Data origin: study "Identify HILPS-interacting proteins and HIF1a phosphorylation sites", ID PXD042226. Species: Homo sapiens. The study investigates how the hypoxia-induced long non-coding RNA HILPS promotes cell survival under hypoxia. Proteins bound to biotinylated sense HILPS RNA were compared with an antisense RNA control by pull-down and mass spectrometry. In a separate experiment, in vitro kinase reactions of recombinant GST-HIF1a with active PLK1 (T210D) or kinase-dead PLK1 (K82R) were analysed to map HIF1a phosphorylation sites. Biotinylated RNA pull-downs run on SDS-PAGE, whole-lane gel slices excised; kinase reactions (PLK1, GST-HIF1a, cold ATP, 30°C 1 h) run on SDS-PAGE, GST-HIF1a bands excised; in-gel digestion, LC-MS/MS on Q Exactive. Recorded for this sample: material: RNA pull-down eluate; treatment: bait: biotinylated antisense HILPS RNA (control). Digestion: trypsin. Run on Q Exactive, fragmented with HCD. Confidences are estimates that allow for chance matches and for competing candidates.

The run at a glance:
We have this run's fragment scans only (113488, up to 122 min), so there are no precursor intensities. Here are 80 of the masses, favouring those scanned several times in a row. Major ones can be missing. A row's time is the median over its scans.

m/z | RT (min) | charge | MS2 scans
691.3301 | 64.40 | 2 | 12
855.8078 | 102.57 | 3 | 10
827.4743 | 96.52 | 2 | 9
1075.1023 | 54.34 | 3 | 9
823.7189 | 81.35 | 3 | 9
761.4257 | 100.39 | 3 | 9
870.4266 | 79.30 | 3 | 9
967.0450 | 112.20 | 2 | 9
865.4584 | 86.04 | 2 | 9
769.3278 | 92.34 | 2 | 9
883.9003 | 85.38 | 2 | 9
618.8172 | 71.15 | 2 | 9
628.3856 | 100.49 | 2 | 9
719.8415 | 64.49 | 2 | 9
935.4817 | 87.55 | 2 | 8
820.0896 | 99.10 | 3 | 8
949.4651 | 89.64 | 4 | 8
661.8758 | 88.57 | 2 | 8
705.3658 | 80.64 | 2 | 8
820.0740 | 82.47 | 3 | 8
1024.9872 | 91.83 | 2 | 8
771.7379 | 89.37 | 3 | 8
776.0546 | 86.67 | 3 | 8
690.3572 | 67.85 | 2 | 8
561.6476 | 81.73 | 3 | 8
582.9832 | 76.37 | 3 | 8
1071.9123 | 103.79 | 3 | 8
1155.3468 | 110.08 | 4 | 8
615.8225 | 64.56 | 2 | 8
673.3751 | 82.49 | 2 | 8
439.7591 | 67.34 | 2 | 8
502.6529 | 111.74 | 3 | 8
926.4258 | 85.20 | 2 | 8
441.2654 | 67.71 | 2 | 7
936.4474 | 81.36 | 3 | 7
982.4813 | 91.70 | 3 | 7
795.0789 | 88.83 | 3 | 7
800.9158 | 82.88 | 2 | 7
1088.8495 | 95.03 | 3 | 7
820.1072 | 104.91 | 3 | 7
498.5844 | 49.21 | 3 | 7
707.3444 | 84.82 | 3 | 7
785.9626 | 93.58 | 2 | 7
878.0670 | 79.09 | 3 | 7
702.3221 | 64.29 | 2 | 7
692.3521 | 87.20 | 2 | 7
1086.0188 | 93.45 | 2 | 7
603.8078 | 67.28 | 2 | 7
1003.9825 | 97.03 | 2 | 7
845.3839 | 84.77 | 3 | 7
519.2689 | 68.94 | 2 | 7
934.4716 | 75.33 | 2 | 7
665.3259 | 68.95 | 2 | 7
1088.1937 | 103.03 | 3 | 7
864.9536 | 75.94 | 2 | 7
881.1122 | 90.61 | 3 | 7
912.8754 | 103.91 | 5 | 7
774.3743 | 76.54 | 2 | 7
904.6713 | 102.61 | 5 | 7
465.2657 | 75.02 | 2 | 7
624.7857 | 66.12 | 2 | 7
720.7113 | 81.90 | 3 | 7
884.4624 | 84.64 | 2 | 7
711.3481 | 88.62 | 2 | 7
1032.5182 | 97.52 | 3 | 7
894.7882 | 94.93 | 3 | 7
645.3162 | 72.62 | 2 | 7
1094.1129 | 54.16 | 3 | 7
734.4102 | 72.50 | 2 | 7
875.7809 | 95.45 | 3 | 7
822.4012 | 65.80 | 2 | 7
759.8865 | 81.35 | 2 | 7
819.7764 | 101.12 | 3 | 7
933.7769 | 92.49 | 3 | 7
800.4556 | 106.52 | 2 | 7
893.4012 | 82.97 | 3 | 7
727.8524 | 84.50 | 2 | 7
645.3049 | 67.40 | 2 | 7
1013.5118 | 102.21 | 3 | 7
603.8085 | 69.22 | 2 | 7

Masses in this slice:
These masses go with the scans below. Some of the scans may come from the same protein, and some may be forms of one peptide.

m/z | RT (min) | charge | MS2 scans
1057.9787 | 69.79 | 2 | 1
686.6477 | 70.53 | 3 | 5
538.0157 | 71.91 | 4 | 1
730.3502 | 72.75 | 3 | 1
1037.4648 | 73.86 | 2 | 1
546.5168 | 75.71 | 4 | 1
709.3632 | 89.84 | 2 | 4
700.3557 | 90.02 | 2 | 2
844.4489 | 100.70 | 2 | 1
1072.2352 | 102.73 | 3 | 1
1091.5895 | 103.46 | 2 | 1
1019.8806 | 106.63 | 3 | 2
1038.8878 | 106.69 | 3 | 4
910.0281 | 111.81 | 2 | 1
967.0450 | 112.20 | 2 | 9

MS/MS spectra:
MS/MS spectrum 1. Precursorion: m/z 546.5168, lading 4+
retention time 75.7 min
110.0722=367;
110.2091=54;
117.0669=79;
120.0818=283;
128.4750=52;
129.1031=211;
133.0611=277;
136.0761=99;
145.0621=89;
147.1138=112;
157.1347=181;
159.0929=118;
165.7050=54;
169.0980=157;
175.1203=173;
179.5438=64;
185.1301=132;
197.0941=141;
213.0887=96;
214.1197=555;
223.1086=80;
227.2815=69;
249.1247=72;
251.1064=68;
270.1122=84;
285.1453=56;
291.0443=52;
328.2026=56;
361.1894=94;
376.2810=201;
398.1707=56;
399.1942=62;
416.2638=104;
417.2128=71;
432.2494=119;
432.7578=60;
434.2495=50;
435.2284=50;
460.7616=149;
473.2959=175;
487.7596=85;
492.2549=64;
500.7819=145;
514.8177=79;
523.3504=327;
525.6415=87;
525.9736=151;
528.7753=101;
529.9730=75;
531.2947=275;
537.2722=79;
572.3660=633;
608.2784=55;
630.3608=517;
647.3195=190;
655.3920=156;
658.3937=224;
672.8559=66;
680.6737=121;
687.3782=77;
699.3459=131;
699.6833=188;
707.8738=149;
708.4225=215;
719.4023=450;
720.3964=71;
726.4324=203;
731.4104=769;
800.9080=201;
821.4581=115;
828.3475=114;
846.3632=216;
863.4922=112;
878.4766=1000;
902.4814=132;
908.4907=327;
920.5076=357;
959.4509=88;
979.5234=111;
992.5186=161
Best match: SGVSDHWALDDHHALH[Oxidation]LTR [0.70]; else another sequence or form [0.30]
Protein: Methylcrotonoyl-CoA carboxylase beta chain, mitochondrial (MCCC2, Q9HCC0), if the peptide is right
Annotated peaks:
175.1203 → y1
655.3920 → y5
328.2026 → y5++
726.4324 → y6
863.4922 → y7
432.2494 → y7++
500.7819 → y8++
707.8738 → y12++
800.9080 → y13++
647.3195 → y16+++
699.3459 → y18+++
145.0621 → b2
708.4225 → y6-H2O
117.0669 → a2
110.0722 → imm. H
159.0929 → imm. W
699.6833 → y18+++ isotope

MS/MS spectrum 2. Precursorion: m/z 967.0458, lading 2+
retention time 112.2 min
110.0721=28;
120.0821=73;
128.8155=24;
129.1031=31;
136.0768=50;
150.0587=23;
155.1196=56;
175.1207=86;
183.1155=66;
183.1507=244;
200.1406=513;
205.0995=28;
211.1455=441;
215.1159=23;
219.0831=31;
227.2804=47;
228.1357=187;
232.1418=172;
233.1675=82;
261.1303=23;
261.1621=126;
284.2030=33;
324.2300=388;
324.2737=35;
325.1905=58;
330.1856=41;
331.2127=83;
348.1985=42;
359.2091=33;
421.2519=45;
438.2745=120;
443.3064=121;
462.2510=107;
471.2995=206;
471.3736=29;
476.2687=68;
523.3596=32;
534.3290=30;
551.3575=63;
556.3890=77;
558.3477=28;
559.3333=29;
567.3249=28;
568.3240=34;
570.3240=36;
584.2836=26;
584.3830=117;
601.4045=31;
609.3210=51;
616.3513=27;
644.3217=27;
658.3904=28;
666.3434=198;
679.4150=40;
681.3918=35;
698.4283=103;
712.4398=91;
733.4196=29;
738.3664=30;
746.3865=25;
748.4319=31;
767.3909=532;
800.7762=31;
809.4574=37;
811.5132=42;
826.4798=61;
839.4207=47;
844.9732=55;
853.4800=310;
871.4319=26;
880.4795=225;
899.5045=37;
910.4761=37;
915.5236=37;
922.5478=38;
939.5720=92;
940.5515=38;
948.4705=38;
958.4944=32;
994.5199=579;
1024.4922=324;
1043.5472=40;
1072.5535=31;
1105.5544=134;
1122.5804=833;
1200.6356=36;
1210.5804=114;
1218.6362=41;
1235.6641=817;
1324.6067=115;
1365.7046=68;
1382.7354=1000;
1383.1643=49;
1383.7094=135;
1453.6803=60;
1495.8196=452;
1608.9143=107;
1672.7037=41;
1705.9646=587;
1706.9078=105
Best match: NIPLLFLQNITGFMVGR [0.99]
Protein: Methylcrotonoyl-CoA carboxylase beta chain, mitochondrial (MCCC2, Q9HCC0)
Annotated peaks:
175.1207 → y1
232.1418 → y2
331.2127 → y3
462.2510 → y4
609.3210 → y5
666.3434 → y6
767.3909 → y7
880.4795 → y8
994.5199 → y9
1122.5804 → y10
1235.6641 → y11
1382.7354 → y12
1495.8196 → y13
1608.9143 → y14
1705.9646 → y15
853.4800 → y15++
228.1357 → b2
325.1905 → b3
438.2745 → b4
551.3575 → b5
698.4283 → b6
811.5132 → b7
939.5720 → b8
215.1159 → y2-NH3
1105.5544 → y10-NH3
1218.6362 → y11-NH3
1365.7046 → y12-NH3
844.9732 → y15-NH3++
421.2519 → b4-NH3
534.3290 → b5-NH3
922.5478 → b8-NH3
200.1406 → a2
183.1507 → int IP-CO
205.0995 → int GF
211.1455 → int IP
324.2300 → int IPL
471.2995 → int PLLF
584.3830 → int PLLFL
712.4398 → int PLLFLQ
120.0821 → imm. F
Probable second peptide in the scan: LFSMENWGGATFDVAMR/2 at m/z 966.45, with b2 261.1621, y4 476.2687, y6 738.3664, y10 1024.4922, y11 1210.5804

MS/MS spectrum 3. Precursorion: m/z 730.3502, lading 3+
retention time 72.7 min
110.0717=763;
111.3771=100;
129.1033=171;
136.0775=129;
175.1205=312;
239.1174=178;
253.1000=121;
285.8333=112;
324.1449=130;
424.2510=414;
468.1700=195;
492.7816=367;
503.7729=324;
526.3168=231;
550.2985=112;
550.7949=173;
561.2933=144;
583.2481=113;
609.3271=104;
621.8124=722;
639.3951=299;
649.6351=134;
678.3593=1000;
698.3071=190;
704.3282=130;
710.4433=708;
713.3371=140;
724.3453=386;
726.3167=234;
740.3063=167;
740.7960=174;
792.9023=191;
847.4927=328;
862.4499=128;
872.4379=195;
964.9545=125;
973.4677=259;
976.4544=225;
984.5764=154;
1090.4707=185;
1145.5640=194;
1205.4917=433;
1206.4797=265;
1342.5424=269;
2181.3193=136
Best match: SGVSDHWALDDHHALHLTR with a sodium ion in place of a proton (+21.982 Da) (unlocalised) [0.90]
Protein: Methylcrotonoyl-CoA carboxylase beta chain, mitochondrial (MCCC2, Q9HCC0)
Annotated peaks:
175.1205 → y1
526.3168 → y4
639.3951 → y5
710.4433 → y6
847.4927 → y7
424.2510 → y7++
492.7816 → y8++
550.2985 → y9++
792.9023 → y13++
973.4677 → y16++
468.1700 → b5
1090.4707 → b10
1205.4917 → b11
1342.5424 → b12
740.3063 → b13++
964.9545 → y16-NH3++
724.3453 → precursor-H2O+++
324.1449 → int HW
110.0717 → imm. H

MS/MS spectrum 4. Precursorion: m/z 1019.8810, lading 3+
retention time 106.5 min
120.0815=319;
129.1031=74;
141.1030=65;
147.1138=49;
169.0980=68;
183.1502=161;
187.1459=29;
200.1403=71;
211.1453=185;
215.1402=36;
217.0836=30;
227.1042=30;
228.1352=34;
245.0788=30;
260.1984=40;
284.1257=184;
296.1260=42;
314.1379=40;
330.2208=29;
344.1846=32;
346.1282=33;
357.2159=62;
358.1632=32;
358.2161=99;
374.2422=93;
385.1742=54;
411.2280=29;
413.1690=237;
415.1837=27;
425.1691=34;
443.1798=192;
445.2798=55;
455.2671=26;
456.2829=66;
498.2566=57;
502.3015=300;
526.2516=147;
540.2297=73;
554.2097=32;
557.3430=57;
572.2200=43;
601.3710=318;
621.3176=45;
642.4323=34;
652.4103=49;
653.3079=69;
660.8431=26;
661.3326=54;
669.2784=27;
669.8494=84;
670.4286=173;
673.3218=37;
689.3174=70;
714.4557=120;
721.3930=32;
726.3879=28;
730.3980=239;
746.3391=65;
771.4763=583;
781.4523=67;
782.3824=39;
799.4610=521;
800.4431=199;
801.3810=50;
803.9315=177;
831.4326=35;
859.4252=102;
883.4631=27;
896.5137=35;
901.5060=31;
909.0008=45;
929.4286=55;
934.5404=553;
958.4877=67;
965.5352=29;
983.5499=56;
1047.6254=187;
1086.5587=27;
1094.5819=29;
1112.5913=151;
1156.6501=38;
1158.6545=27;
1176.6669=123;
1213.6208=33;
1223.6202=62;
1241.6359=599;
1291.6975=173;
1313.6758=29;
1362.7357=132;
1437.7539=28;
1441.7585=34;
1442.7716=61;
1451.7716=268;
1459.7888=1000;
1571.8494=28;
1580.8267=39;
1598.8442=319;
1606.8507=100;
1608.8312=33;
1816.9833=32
Best match: KLDVTIEPSEEPLFPADELYGIVGANLK [0.99]
Protein: Methylcrotonoyl-CoA carboxylase beta chain, mitochondrial (MCCC2, Q9HCC0)
Annotated peaks:
147.1138 → y1
260.1984 → y2
374.2422 → y3
445.2798 → y4
502.3015 → y5
601.3710 → y6
714.4557 → y7
771.4763 → y8
934.5404 → y9
1047.6254 → y10
1176.6669 → y11
1291.6975 → y12
1362.7357 → y13
1459.7888 → y14
730.3980 → y14++
1606.8507 → y15
803.9315 → y15++
1816.9833 → y17
909.0008 → y17++
357.2159 → b3
456.2829 → b4
799.4610 → b7
896.5137 → b8
983.5499 → b9
1112.5913 → b10
1241.6359 → b11
621.3176 → b11++
669.8494 → b12++
1451.7716 → b13
726.3879 → b13++
1598.8442 → b14
129.1031 → y1-H2O
1158.6545 → y11-H2O
1442.7716 → y14-NH3
721.3930 → y14-H2O++
652.4103 → b6-H2O
781.4523 → b7-H2O
965.5352 → b9-H2O
1094.5819 → b10-H2O
1223.6202 → b11-H2O
660.8431 → b12-H2O++
661.3326 → b12-NH3++
1580.8267 → b14-H2O
141.1030 → int PA-CO
169.0980 → int PA
183.1502 → int PL-CO
187.1459 → int TI-CO
200.1403 → int NL-CO
211.1453 → int PL
215.1402 → int TI
217.0836 → int SE
227.1042 → int EP
228.1352 → int NL
245.0788 → int DE
284.1257 → int PAD
296.1260 → int EPS-H2O
314.1379 → int EPS
344.1846 → int TIE
346.1282 → int SEE
358.1632 → int DEL
358.2161 → int PLF
413.1690 → int PADE
443.1798 → int EPSE
455.2671 → int PLFP
526.2516 → int PADEL
540.2297 → int PSEEP
689.3174 → int PADELY
120.0815 → imm. F

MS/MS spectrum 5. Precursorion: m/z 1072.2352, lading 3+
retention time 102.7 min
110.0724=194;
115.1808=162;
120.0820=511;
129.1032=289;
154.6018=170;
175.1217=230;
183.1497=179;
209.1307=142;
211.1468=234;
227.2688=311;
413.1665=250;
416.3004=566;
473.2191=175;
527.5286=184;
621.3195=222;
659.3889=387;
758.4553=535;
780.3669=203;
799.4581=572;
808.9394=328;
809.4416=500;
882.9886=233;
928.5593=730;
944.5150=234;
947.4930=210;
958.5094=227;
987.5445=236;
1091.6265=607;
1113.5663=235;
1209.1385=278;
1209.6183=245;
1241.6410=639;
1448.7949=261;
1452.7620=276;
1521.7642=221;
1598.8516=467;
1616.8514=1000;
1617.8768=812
Relative to scan 4, this peptide measures about 157.06 Da heavier. The peaks in common include scan 4's b7, b11, b11++ and b14. Moved by the same mass, divided by the ion's charge: scan 4's y8 to 928.5593 (y9 here), y9 to 1091.6265 (y10 here), y14 to 1616.8514 (y15 here), y14++ to 808.9394 (y15++ here), y17++ to 987.5445 (y18++ here).
Best match: KLDVTIEPSEEPLFPADELYGIVGAN[Deamidated]LKR [0.90]
Protein: Methylcrotonoyl-CoA carboxylase beta chain, mitochondrial (MCCC2, Q9HCC0)
Annotated peaks:
175.1217 → y1
416.3004 → y3
659.3889 → y6
758.4553 → y7
928.5593 → y9
1091.6265 → y10
1448.7949 → y13
1616.8514 → y15
808.9394 → y15++
987.5445 → y18++
799.4581 → b7
1241.6410 → b11
621.3195 → b11++
1598.8516 → b14
183.1497 → int PL-CO
211.1468 → int PL
413.1665 → int PADE
120.0820 → imm. F
809.4416 → y15++ isotope

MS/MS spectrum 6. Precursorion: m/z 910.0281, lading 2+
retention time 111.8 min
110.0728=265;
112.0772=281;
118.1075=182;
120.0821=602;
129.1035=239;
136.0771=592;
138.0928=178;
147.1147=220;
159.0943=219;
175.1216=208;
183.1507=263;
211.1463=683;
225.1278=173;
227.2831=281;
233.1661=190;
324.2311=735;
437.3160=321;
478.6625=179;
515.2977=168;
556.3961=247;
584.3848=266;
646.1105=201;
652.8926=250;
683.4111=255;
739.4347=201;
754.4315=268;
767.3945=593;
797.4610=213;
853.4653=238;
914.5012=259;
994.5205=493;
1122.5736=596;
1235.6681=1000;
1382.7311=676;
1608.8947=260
Relative to scan 2, this peptide measures about 114.04 Da lighter. Recurring here: scan 2's y1, y7, y9, y10, y11, y12 and y14. Moved by the same mass: scan 2's b4 to 324.2311 (b3 here), b5 to 437.3160 (b4 here), b6 to 584.3848 (b5 here).
Best match: IPLLFLQNITGFMVGR [0.99]
Protein: Methylcrotonoyl-CoA carboxylase beta chain, mitochondrial (MCCC2, Q9HCC0)
Annotated peaks:
175.1216 → y1
767.3945 → y7
994.5205 → y9
1122.5736 → y10
1235.6681 → y11
1382.7311 → y12
1608.8947 → y14
211.1463 → b2
324.2311 → b3
437.3160 → b4
584.3848 → b5
183.1507 → a2
120.0821 → imm. F

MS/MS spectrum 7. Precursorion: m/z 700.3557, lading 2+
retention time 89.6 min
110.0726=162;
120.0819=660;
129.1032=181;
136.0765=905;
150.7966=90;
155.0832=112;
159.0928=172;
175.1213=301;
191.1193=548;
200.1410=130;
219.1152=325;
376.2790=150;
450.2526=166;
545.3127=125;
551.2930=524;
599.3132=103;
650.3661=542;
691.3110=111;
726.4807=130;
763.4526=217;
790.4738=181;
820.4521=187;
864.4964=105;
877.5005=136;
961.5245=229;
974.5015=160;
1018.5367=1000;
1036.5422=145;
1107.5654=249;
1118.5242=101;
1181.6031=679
Best match: AFYGD[Dehydrated]TLVTGFAR [0.90]
Protein: Methylcrotonoyl-CoA carboxylase beta chain, mitochondrial (MCCC2, Q9HCC0)
Annotated peaks:
175.1213 → y1
450.2526 → y4
551.2930 → y5
650.3661 → y6
763.4526 → y7
864.4964 → y8
961.5245 → y9
1018.5367 → y10
1181.6031 → y11
219.1152 → b2
191.1193 → a2
120.0819 → imm. F
136.0765 → imm. Y

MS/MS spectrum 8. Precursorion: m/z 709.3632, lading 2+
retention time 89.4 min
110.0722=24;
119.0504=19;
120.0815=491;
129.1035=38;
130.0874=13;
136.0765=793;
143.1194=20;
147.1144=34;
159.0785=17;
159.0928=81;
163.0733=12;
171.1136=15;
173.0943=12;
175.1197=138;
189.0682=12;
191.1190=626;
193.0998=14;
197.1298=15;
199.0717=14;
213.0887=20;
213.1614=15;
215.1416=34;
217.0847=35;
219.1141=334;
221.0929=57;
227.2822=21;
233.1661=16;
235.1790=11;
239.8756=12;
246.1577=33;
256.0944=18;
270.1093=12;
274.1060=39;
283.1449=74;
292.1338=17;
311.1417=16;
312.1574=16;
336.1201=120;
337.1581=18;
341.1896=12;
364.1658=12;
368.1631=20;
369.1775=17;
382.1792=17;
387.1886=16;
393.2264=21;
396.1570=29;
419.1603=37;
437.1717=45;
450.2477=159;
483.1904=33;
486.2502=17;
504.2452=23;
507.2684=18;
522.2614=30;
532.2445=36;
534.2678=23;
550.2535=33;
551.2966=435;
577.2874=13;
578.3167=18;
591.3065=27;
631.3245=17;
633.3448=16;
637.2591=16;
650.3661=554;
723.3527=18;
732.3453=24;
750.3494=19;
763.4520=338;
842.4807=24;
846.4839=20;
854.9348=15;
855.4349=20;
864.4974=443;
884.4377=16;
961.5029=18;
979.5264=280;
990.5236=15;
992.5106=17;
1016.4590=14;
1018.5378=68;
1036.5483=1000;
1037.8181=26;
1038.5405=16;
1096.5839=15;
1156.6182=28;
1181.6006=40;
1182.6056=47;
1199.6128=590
Compared with scan 7, the neutral mass is about 18.02 Da heavier. Recurring here: that scan's b2, y1, y4, y5, y6, y7 and y8. Shifted by that mass: that scan's y9 to 979.5264, y10 to 1036.5483, y11 to 1199.6128.
Best match: AFYGDTLVTGFAR [0.99]
Protein: Methylcrotonoyl-CoA carboxylase beta chain, mitochondrial (MCCC2, Q9HCC0)
Annotated peaks:
175.1197 → y1
246.1577 → y2
393.2264 → y3
450.2477 → y4
551.2966 → y5
650.3661 → y6
763.4520 → y7
864.4974 → y8
979.5264 → y9
1036.5483 → y10
1199.6128 → y11
219.1141 → b2
382.1792 → b3
534.2678 → y5-NH3
633.3448 → y6-NH3
846.4839 → y8-H2O
1018.5378 → y10-H2O
1181.6006 → y11-H2O
591.3065 → y11-H2O++
364.1658 → b3-H2O
637.2591 → b6-H2O
750.3494 → b7-H2O
191.1190 → a2
159.0785 → int TG
193.0998 → int YG-CO
197.1298 → int TL-H2O
199.0717 → int DT-H2O
213.1614 → int LV
215.1416 → int TL
217.0847 → int DT
221.0929 → int YG
256.0944 → int GDT-H2O
274.1060 → int GDT
283.1449 → int FY-CO
311.1417 → int FY
336.1201 → int YGD
368.1631 → int FYG
387.1886 → int GDTL
437.1717 → int YGDT
483.1904 → int FYGD
120.0815 → imm. F
136.0765 → imm. Y
1182.6056 → y11-H2O isotope

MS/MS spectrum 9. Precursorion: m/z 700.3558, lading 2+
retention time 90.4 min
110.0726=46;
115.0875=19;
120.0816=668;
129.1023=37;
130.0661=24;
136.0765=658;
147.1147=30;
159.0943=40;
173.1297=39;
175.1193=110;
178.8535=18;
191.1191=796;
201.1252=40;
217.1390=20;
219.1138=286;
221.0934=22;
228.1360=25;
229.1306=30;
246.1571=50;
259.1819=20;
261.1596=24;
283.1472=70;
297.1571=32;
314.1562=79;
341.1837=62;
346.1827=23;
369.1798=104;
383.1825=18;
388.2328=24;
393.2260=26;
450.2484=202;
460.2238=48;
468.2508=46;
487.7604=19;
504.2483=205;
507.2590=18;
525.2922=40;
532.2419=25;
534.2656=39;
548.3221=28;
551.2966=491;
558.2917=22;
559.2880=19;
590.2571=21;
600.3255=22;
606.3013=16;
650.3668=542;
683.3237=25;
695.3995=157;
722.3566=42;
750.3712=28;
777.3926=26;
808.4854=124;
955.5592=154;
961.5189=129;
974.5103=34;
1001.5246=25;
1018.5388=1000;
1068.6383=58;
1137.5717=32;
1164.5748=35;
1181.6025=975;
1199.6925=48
The same precursor as scan 7. Recurring here: that scan's b2, y1, y4, y5, y6, y9, y10 and y11.
Best match: AFYGD[Dehydrated]TLVTGFAR [0.65]; else AFYGDT[Dehydrated]LVTGFAR [0.25]
Protein: Methylcrotonoyl-CoA carboxylase beta chain, mitochondrial (MCCC2, Q9HCC0)
Annotated peaks (top candidate):
175.1193 → y1
246.1571 → y2
393.2260 → y3
450.2484 → y4
551.2966 → y5
650.3668 → y6
961.5189 → y9
1018.5388 → y10
1181.6025 → y11
219.1138 → b2
229.1306 → y2-NH3
534.2656 → y5-NH3
1164.5748 → y11-NH3
191.1191 → a2
173.1297 → int VT-CO
201.1252 → int VT
221.0934 → int YG
369.1798 → int GD[Dehydrated]TL
120.0816 → imm. F
136.0765 → imm. Y

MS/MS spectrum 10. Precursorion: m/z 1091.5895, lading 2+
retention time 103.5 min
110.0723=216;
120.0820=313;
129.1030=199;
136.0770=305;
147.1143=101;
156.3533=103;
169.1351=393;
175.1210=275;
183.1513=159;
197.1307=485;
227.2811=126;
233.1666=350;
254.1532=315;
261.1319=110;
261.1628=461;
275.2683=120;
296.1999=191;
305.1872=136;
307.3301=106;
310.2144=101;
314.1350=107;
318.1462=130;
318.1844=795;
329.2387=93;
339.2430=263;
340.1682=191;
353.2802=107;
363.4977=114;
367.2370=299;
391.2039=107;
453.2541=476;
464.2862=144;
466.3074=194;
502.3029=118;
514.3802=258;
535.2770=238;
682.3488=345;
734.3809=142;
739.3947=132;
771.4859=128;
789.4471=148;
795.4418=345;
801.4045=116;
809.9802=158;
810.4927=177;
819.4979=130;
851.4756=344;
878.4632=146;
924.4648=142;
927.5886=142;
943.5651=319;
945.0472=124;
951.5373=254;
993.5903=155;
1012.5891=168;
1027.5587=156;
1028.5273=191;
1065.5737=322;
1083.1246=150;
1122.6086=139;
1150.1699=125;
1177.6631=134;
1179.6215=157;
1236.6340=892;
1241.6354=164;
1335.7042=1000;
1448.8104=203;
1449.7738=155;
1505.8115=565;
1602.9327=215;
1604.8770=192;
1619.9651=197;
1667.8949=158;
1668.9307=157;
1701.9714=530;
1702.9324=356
Best match: IFGYPVGIVGNNGVLFSE[Methyl]SAK [0.90]
Protein: Methylcrotonoyl-CoA carboxylase beta chain, mitochondrial (MCCC2, Q9HCC0)
Annotated peaks:
147.1143 → y1
305.1872 → y3
535.2770 → y5
682.3488 → y6
1065.5737 → y10
1179.6215 → y11
1236.6340 → y12
1335.7042 → y13
1505.8115 → y15
1604.8770 → y16
851.4756 → y17++
261.1628 → b2
318.1844 → b3
129.1030 → y1-H2O
233.1666 → a2
254.1532 → int PVG
318.1462 → int GYP
367.2370 → int PVGI
466.3074 → int PVGIV
120.0820 → imm. F
136.0770 → imm. Y

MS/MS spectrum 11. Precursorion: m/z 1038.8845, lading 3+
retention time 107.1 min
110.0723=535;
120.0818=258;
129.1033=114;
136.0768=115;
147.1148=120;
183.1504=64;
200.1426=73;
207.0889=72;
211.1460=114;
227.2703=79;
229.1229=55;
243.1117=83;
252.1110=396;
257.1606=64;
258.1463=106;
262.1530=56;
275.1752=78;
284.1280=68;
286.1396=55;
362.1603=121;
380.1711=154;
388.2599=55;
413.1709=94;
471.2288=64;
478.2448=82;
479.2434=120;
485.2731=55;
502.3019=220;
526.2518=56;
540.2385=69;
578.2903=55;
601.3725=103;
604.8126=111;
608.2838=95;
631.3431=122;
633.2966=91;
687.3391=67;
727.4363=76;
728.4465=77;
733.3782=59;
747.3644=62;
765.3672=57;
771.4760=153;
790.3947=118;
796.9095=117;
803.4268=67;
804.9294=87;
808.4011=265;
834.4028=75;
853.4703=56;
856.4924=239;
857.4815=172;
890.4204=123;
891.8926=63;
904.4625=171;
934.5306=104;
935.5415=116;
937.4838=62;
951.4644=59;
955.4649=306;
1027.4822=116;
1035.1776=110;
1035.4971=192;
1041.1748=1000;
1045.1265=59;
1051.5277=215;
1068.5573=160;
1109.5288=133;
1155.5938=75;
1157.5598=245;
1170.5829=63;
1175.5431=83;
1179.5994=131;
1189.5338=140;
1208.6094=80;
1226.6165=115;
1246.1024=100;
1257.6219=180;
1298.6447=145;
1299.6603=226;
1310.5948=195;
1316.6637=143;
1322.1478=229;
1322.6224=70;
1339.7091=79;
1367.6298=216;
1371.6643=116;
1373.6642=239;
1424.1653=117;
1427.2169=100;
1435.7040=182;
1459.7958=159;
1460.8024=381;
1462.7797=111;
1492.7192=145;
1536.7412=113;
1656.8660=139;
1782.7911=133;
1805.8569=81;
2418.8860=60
Best match: KLD[Carbamidomethyl]VTIEPSEEPLFPADELYGIVGANLK [0.25]; else K[Carbamidomethyl]LDVTIEPSEEPLFPADELYGIVGANLK [0.05]; else another sequence or form [0.70]
Protein: Methylcrotonoyl-CoA carboxylase beta chain, mitochondrial (MCCC2, Q9HCC0), if the peptide is right
Annotated peaks (top candidate):
147.1148 → y1
502.3019 → y5
601.3725 → y6
771.4760 → y8
934.5306 → y9
1459.7958 → y14
257.1606 → b4++
727.4363 → b6
856.4924 → b7
1298.6447 → b11
1257.6219 → b22++
129.1033 → y1-H2O
485.2731 → y5-NH3
935.5415 → b8-H2O
120.0818 → imm. F
136.0768 → imm. Y

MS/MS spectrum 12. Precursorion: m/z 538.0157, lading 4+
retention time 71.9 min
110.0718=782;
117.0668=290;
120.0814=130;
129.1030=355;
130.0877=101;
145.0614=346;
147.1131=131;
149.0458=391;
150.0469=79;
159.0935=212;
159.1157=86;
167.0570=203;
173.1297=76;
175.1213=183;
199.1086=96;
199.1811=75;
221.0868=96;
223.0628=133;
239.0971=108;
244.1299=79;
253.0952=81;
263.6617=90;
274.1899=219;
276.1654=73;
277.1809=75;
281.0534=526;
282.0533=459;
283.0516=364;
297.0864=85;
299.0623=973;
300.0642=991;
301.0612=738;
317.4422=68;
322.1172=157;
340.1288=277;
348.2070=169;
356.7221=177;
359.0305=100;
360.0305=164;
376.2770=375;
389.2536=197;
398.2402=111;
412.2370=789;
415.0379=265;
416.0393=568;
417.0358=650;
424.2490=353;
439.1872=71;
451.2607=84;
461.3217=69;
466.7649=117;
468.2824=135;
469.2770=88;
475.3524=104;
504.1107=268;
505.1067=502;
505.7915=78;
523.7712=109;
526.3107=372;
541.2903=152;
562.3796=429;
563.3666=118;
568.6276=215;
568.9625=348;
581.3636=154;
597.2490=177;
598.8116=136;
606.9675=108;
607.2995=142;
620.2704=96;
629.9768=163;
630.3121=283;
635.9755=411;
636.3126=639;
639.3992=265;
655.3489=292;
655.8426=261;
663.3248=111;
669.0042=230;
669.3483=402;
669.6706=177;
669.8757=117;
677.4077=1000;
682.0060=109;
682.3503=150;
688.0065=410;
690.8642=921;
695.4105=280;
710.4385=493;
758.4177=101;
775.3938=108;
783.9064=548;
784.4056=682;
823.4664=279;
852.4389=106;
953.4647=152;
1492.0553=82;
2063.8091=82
Against scan 3, this peptide measures about 40.00 Da lighter. Recurring here: that scan's y1, y4, y5, y6 and y7++.
Best match: SGVSDHWALDD[Dehydrated]HHALHLTR [0.85]; else another sequence or form [0.15]
Protein: Methylcrotonoyl-CoA carboxylase beta chain, mitochondrial (MCCC2, Q9HCC0)
Annotated peaks:
175.1213 → y1
276.1654 → y2
389.2536 → y3
526.3107 → y4
263.6617 → y4++
639.3992 → y5
710.4385 → y6
424.2490 → y7++
541.2903 → y9++
598.8116 → y10++
655.3489 → y11++
690.8642 → y12++
783.9064 → y13++
852.4389 → y14++
568.6276 → y14+++
606.9675 → y15+++
635.9755 → y16+++
669.0042 → y17+++
688.0065 → y18+++
145.0614 → b2
244.1299 → b3
953.4647 → b9
682.3503 → y12-NH3++
775.3938 → y13-NH3++
117.0668 → a2
322.1172 → int SDH-H2O
340.1288 → int SDH
110.0718 → imm. H
159.0935 → imm. W
568.9625 → y14+++ isotope
607.2995 → y15+++ isotope
636.3126 → y16+++ isotope
784.4056 → y13++ isotope

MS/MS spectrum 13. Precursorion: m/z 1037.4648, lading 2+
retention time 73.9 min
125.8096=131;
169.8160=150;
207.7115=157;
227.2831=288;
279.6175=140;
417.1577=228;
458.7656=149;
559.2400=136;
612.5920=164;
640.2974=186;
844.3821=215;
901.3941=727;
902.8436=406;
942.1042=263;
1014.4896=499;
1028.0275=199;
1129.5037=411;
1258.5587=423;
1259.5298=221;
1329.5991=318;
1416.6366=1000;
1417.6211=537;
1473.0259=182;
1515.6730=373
Best match: AATGEEVSAEDLGGADLH[Oxidation]C[Carbamidomethyl]R [0.35]; else another sequence or form [0.65]
Protein: Methylcrotonoyl-CoA carboxylase beta chain, mitochondrial (MCCC2, Q9HCC0), if the peptide is right
Annotated peaks:
844.3821 → y7
901.3941 → y8
1014.4896 → y9
1129.5037 → y10
1258.5587 → y11
1329.5991 → y12
1416.6366 → y13
559.2400 → b6
640.2974 → b7-H2O

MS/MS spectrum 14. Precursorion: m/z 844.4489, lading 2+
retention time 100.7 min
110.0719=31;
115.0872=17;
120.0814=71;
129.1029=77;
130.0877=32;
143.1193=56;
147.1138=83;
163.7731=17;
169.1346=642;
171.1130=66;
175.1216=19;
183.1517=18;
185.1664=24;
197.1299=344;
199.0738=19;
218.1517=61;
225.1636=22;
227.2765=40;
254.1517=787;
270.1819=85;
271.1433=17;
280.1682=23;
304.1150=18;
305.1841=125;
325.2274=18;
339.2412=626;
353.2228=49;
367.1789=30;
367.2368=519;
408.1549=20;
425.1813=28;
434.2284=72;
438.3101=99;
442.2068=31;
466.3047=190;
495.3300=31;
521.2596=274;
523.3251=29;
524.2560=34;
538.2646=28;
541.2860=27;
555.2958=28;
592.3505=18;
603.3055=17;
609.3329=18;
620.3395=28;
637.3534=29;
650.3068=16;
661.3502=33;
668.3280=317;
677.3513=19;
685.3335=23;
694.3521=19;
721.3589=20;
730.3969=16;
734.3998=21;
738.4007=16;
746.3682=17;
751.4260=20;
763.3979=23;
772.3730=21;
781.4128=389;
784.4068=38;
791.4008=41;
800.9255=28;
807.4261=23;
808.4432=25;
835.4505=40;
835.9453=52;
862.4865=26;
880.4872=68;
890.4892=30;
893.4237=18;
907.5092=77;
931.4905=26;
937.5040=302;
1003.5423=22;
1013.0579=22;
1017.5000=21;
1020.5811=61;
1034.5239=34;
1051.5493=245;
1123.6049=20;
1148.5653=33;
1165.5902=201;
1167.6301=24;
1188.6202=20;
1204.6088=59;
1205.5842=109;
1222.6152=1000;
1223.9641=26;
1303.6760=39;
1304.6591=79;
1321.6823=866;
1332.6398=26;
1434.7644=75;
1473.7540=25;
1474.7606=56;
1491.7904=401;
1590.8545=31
Best match: PVGIVGNNGVLFSESAK [0.90]
Protein: Methylcrotonoyl-CoA carboxylase beta chain, mitochondrial (MCCC2, Q9HCC0)
Annotated peaks:
147.1138 → y1
218.1517 → y2
305.1841 → y3
434.2284 → y4
521.2596 → y5
668.3280 → y6
781.4128 → y7
880.4872 → y8
937.5040 → y9
1051.5493 → y10
1165.5902 → y11
1222.6152 → y12
1321.6823 → y13
661.3502 → y13++
1434.7644 → y14
1491.7904 → y15
1590.8545 → y16
197.1299 → b2
254.1517 → b3
367.2368 → b4
466.3047 → b5
523.3251 → b6
808.4432 → b9
907.5092 → b10
1020.5811 → b11
129.1029 → y1-H2O
130.0877 → y1-NH3
763.3979 → y7-H2O
1034.5239 → y10-NH3
1148.5653 → y11-NH3
1204.6088 → y12-H2O
1205.5842 → y12-NH3
603.3055 → y12-NH3++
1303.6760 → y13-H2O
1304.6591 → y13-NH3
1474.7606 → y15-NH3
620.3395 → b7-NH3
791.4008 → b9-NH3
890.4892 → b10-NH3
169.1346 → a2
339.2412 → a4
438.3101 → a5
495.3300 → a6
835.4505 → precursor-H2O++
835.9453 → precursor-NH3++
143.1193 → int GI-CO
171.1130 → int GI
270.1819 → int VGI
271.1433 → int VGN
304.1150 → int SES
120.0814 → imm. F

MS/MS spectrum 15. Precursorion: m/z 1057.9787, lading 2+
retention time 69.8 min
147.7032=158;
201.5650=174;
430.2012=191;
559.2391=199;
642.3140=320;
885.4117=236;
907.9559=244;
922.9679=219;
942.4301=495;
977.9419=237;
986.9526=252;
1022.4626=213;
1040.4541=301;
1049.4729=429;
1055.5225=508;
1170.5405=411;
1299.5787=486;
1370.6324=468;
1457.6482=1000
Best match: AATGEEVSAEDLGGADLH[Carbamidomethyl]C[Carbamidomethyl]R [0.70]; else another sequence or form [0.30]
Protein: Methylcrotonoyl-CoA carboxylase beta chain, mitochondrial (MCCC2, Q9HCC0), if the peptide is right
Annotated peaks:
642.3140 → y4
885.4117 → y7
942.4301 → y8
1055.5225 → y9
1170.5405 → y10
1299.5787 → y11
1370.6324 → y12
1457.6482 → y13
986.9526 → y18++
1022.4626 → y19++
430.2012 → b5
559.2391 → b6
977.9419 → y18-H2O++
1049.4729 → precursor-NH3++

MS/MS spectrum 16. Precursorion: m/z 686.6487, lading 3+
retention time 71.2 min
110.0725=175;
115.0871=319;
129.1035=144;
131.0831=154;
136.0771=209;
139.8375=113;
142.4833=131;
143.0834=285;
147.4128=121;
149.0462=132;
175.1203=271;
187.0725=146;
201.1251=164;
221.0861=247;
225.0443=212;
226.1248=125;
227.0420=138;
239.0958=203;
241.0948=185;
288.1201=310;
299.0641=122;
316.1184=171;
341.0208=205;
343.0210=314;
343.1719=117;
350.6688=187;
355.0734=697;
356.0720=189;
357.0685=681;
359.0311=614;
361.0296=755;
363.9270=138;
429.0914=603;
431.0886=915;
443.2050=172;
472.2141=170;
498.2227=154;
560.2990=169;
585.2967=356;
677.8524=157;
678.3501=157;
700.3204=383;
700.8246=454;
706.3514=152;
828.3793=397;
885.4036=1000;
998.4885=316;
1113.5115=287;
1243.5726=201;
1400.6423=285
Best match: AATGEEVSAEDLGGADLHC[Carbamidomethyl]R [0.99]
Protein: Methylcrotonoyl-CoA carboxylase beta chain, mitochondrial (MCCC2, Q9HCC0)
Annotated peaks:
175.1203 → y1
472.2141 → y3
585.2967 → y4
700.3204 → y5
350.6688 → y5++
828.3793 → y7
885.4036 → y8
443.2050 → y8++
998.4885 → y9
1113.5115 → y10
1400.6423 → y13
700.8246 → y13++
143.0834 → b2
115.0871 → a2
288.1201 → int TGE
316.1184 → int GEE
110.0725 → imm. H

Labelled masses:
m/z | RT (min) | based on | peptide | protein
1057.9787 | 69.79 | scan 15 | AATGEEVSAEDLGGADLH[Carbamidomethyl]C[Carbamidomethyl]R (uncertain) | MCCC2, if the peptide is right
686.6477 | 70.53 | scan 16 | AATGEEVSAEDLGGADLHC[Carbamidomethyl]R | MCCC2
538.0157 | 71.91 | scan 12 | SGVSDHWALDD[Dehydrated]HHALHLTR | MCCC2
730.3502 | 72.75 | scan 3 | SGVSDHWALDDHHALHLTR with a sodium ion in place of a proton (+21.982 Da) (unlocalised) | MCCC2
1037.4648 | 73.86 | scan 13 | AATGEEVSAEDLGGADLH[Oxidation]C[Carbamidomethyl]R (only a guess) | MCCC2, if the peptide is right
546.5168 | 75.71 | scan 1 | SGVSDHWALDDHHALH[Oxidation]LTR (uncertain) | MCCC2, if the peptide is right
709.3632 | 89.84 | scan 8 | AFYGDTLVTGFAR | MCCC2
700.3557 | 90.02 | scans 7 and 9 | AFYGD[Dehydrated]TLVTGFAR | MCCC2
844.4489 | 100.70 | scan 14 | PVGIVGNNGVLFSESAK | MCCC2
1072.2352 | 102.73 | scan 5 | KLDVTIEPSEEPLFPADELYGIVGAN[Deamidated]LKR | MCCC2
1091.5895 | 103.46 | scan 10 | IFGYPVGIVGNNGVLFSE[Methyl]SAK | MCCC2
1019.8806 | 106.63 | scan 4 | KLDVTIEPSEEPLFPADELYGIVGANLK | MCCC2
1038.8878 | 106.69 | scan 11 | KLD[Carbamidomethyl]VTIEPSEEPLFPADELYGIVGANLK (only a guess) | MCCC2, if the peptide is right
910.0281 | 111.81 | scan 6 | IPLLFLQNITGFMVGR | MCCC2
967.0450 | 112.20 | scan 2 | NIPLLFLQNITGFMVGR | MCCC2

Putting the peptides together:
- Scans 2, 3, 4, 5, 6, 7, 8, 9, 10, 12, 14 and 16: 9 peptides of Methylcrotonoyl-CoA carboxylase beta chain, mitochondrial (MCCC2, Q9HCC0). These scans cover residues 249-268, 270-288, 299-327, 349-382 and 395-411 of its 563 residues. Scans 1, 11, 13 and 15 may belong here too.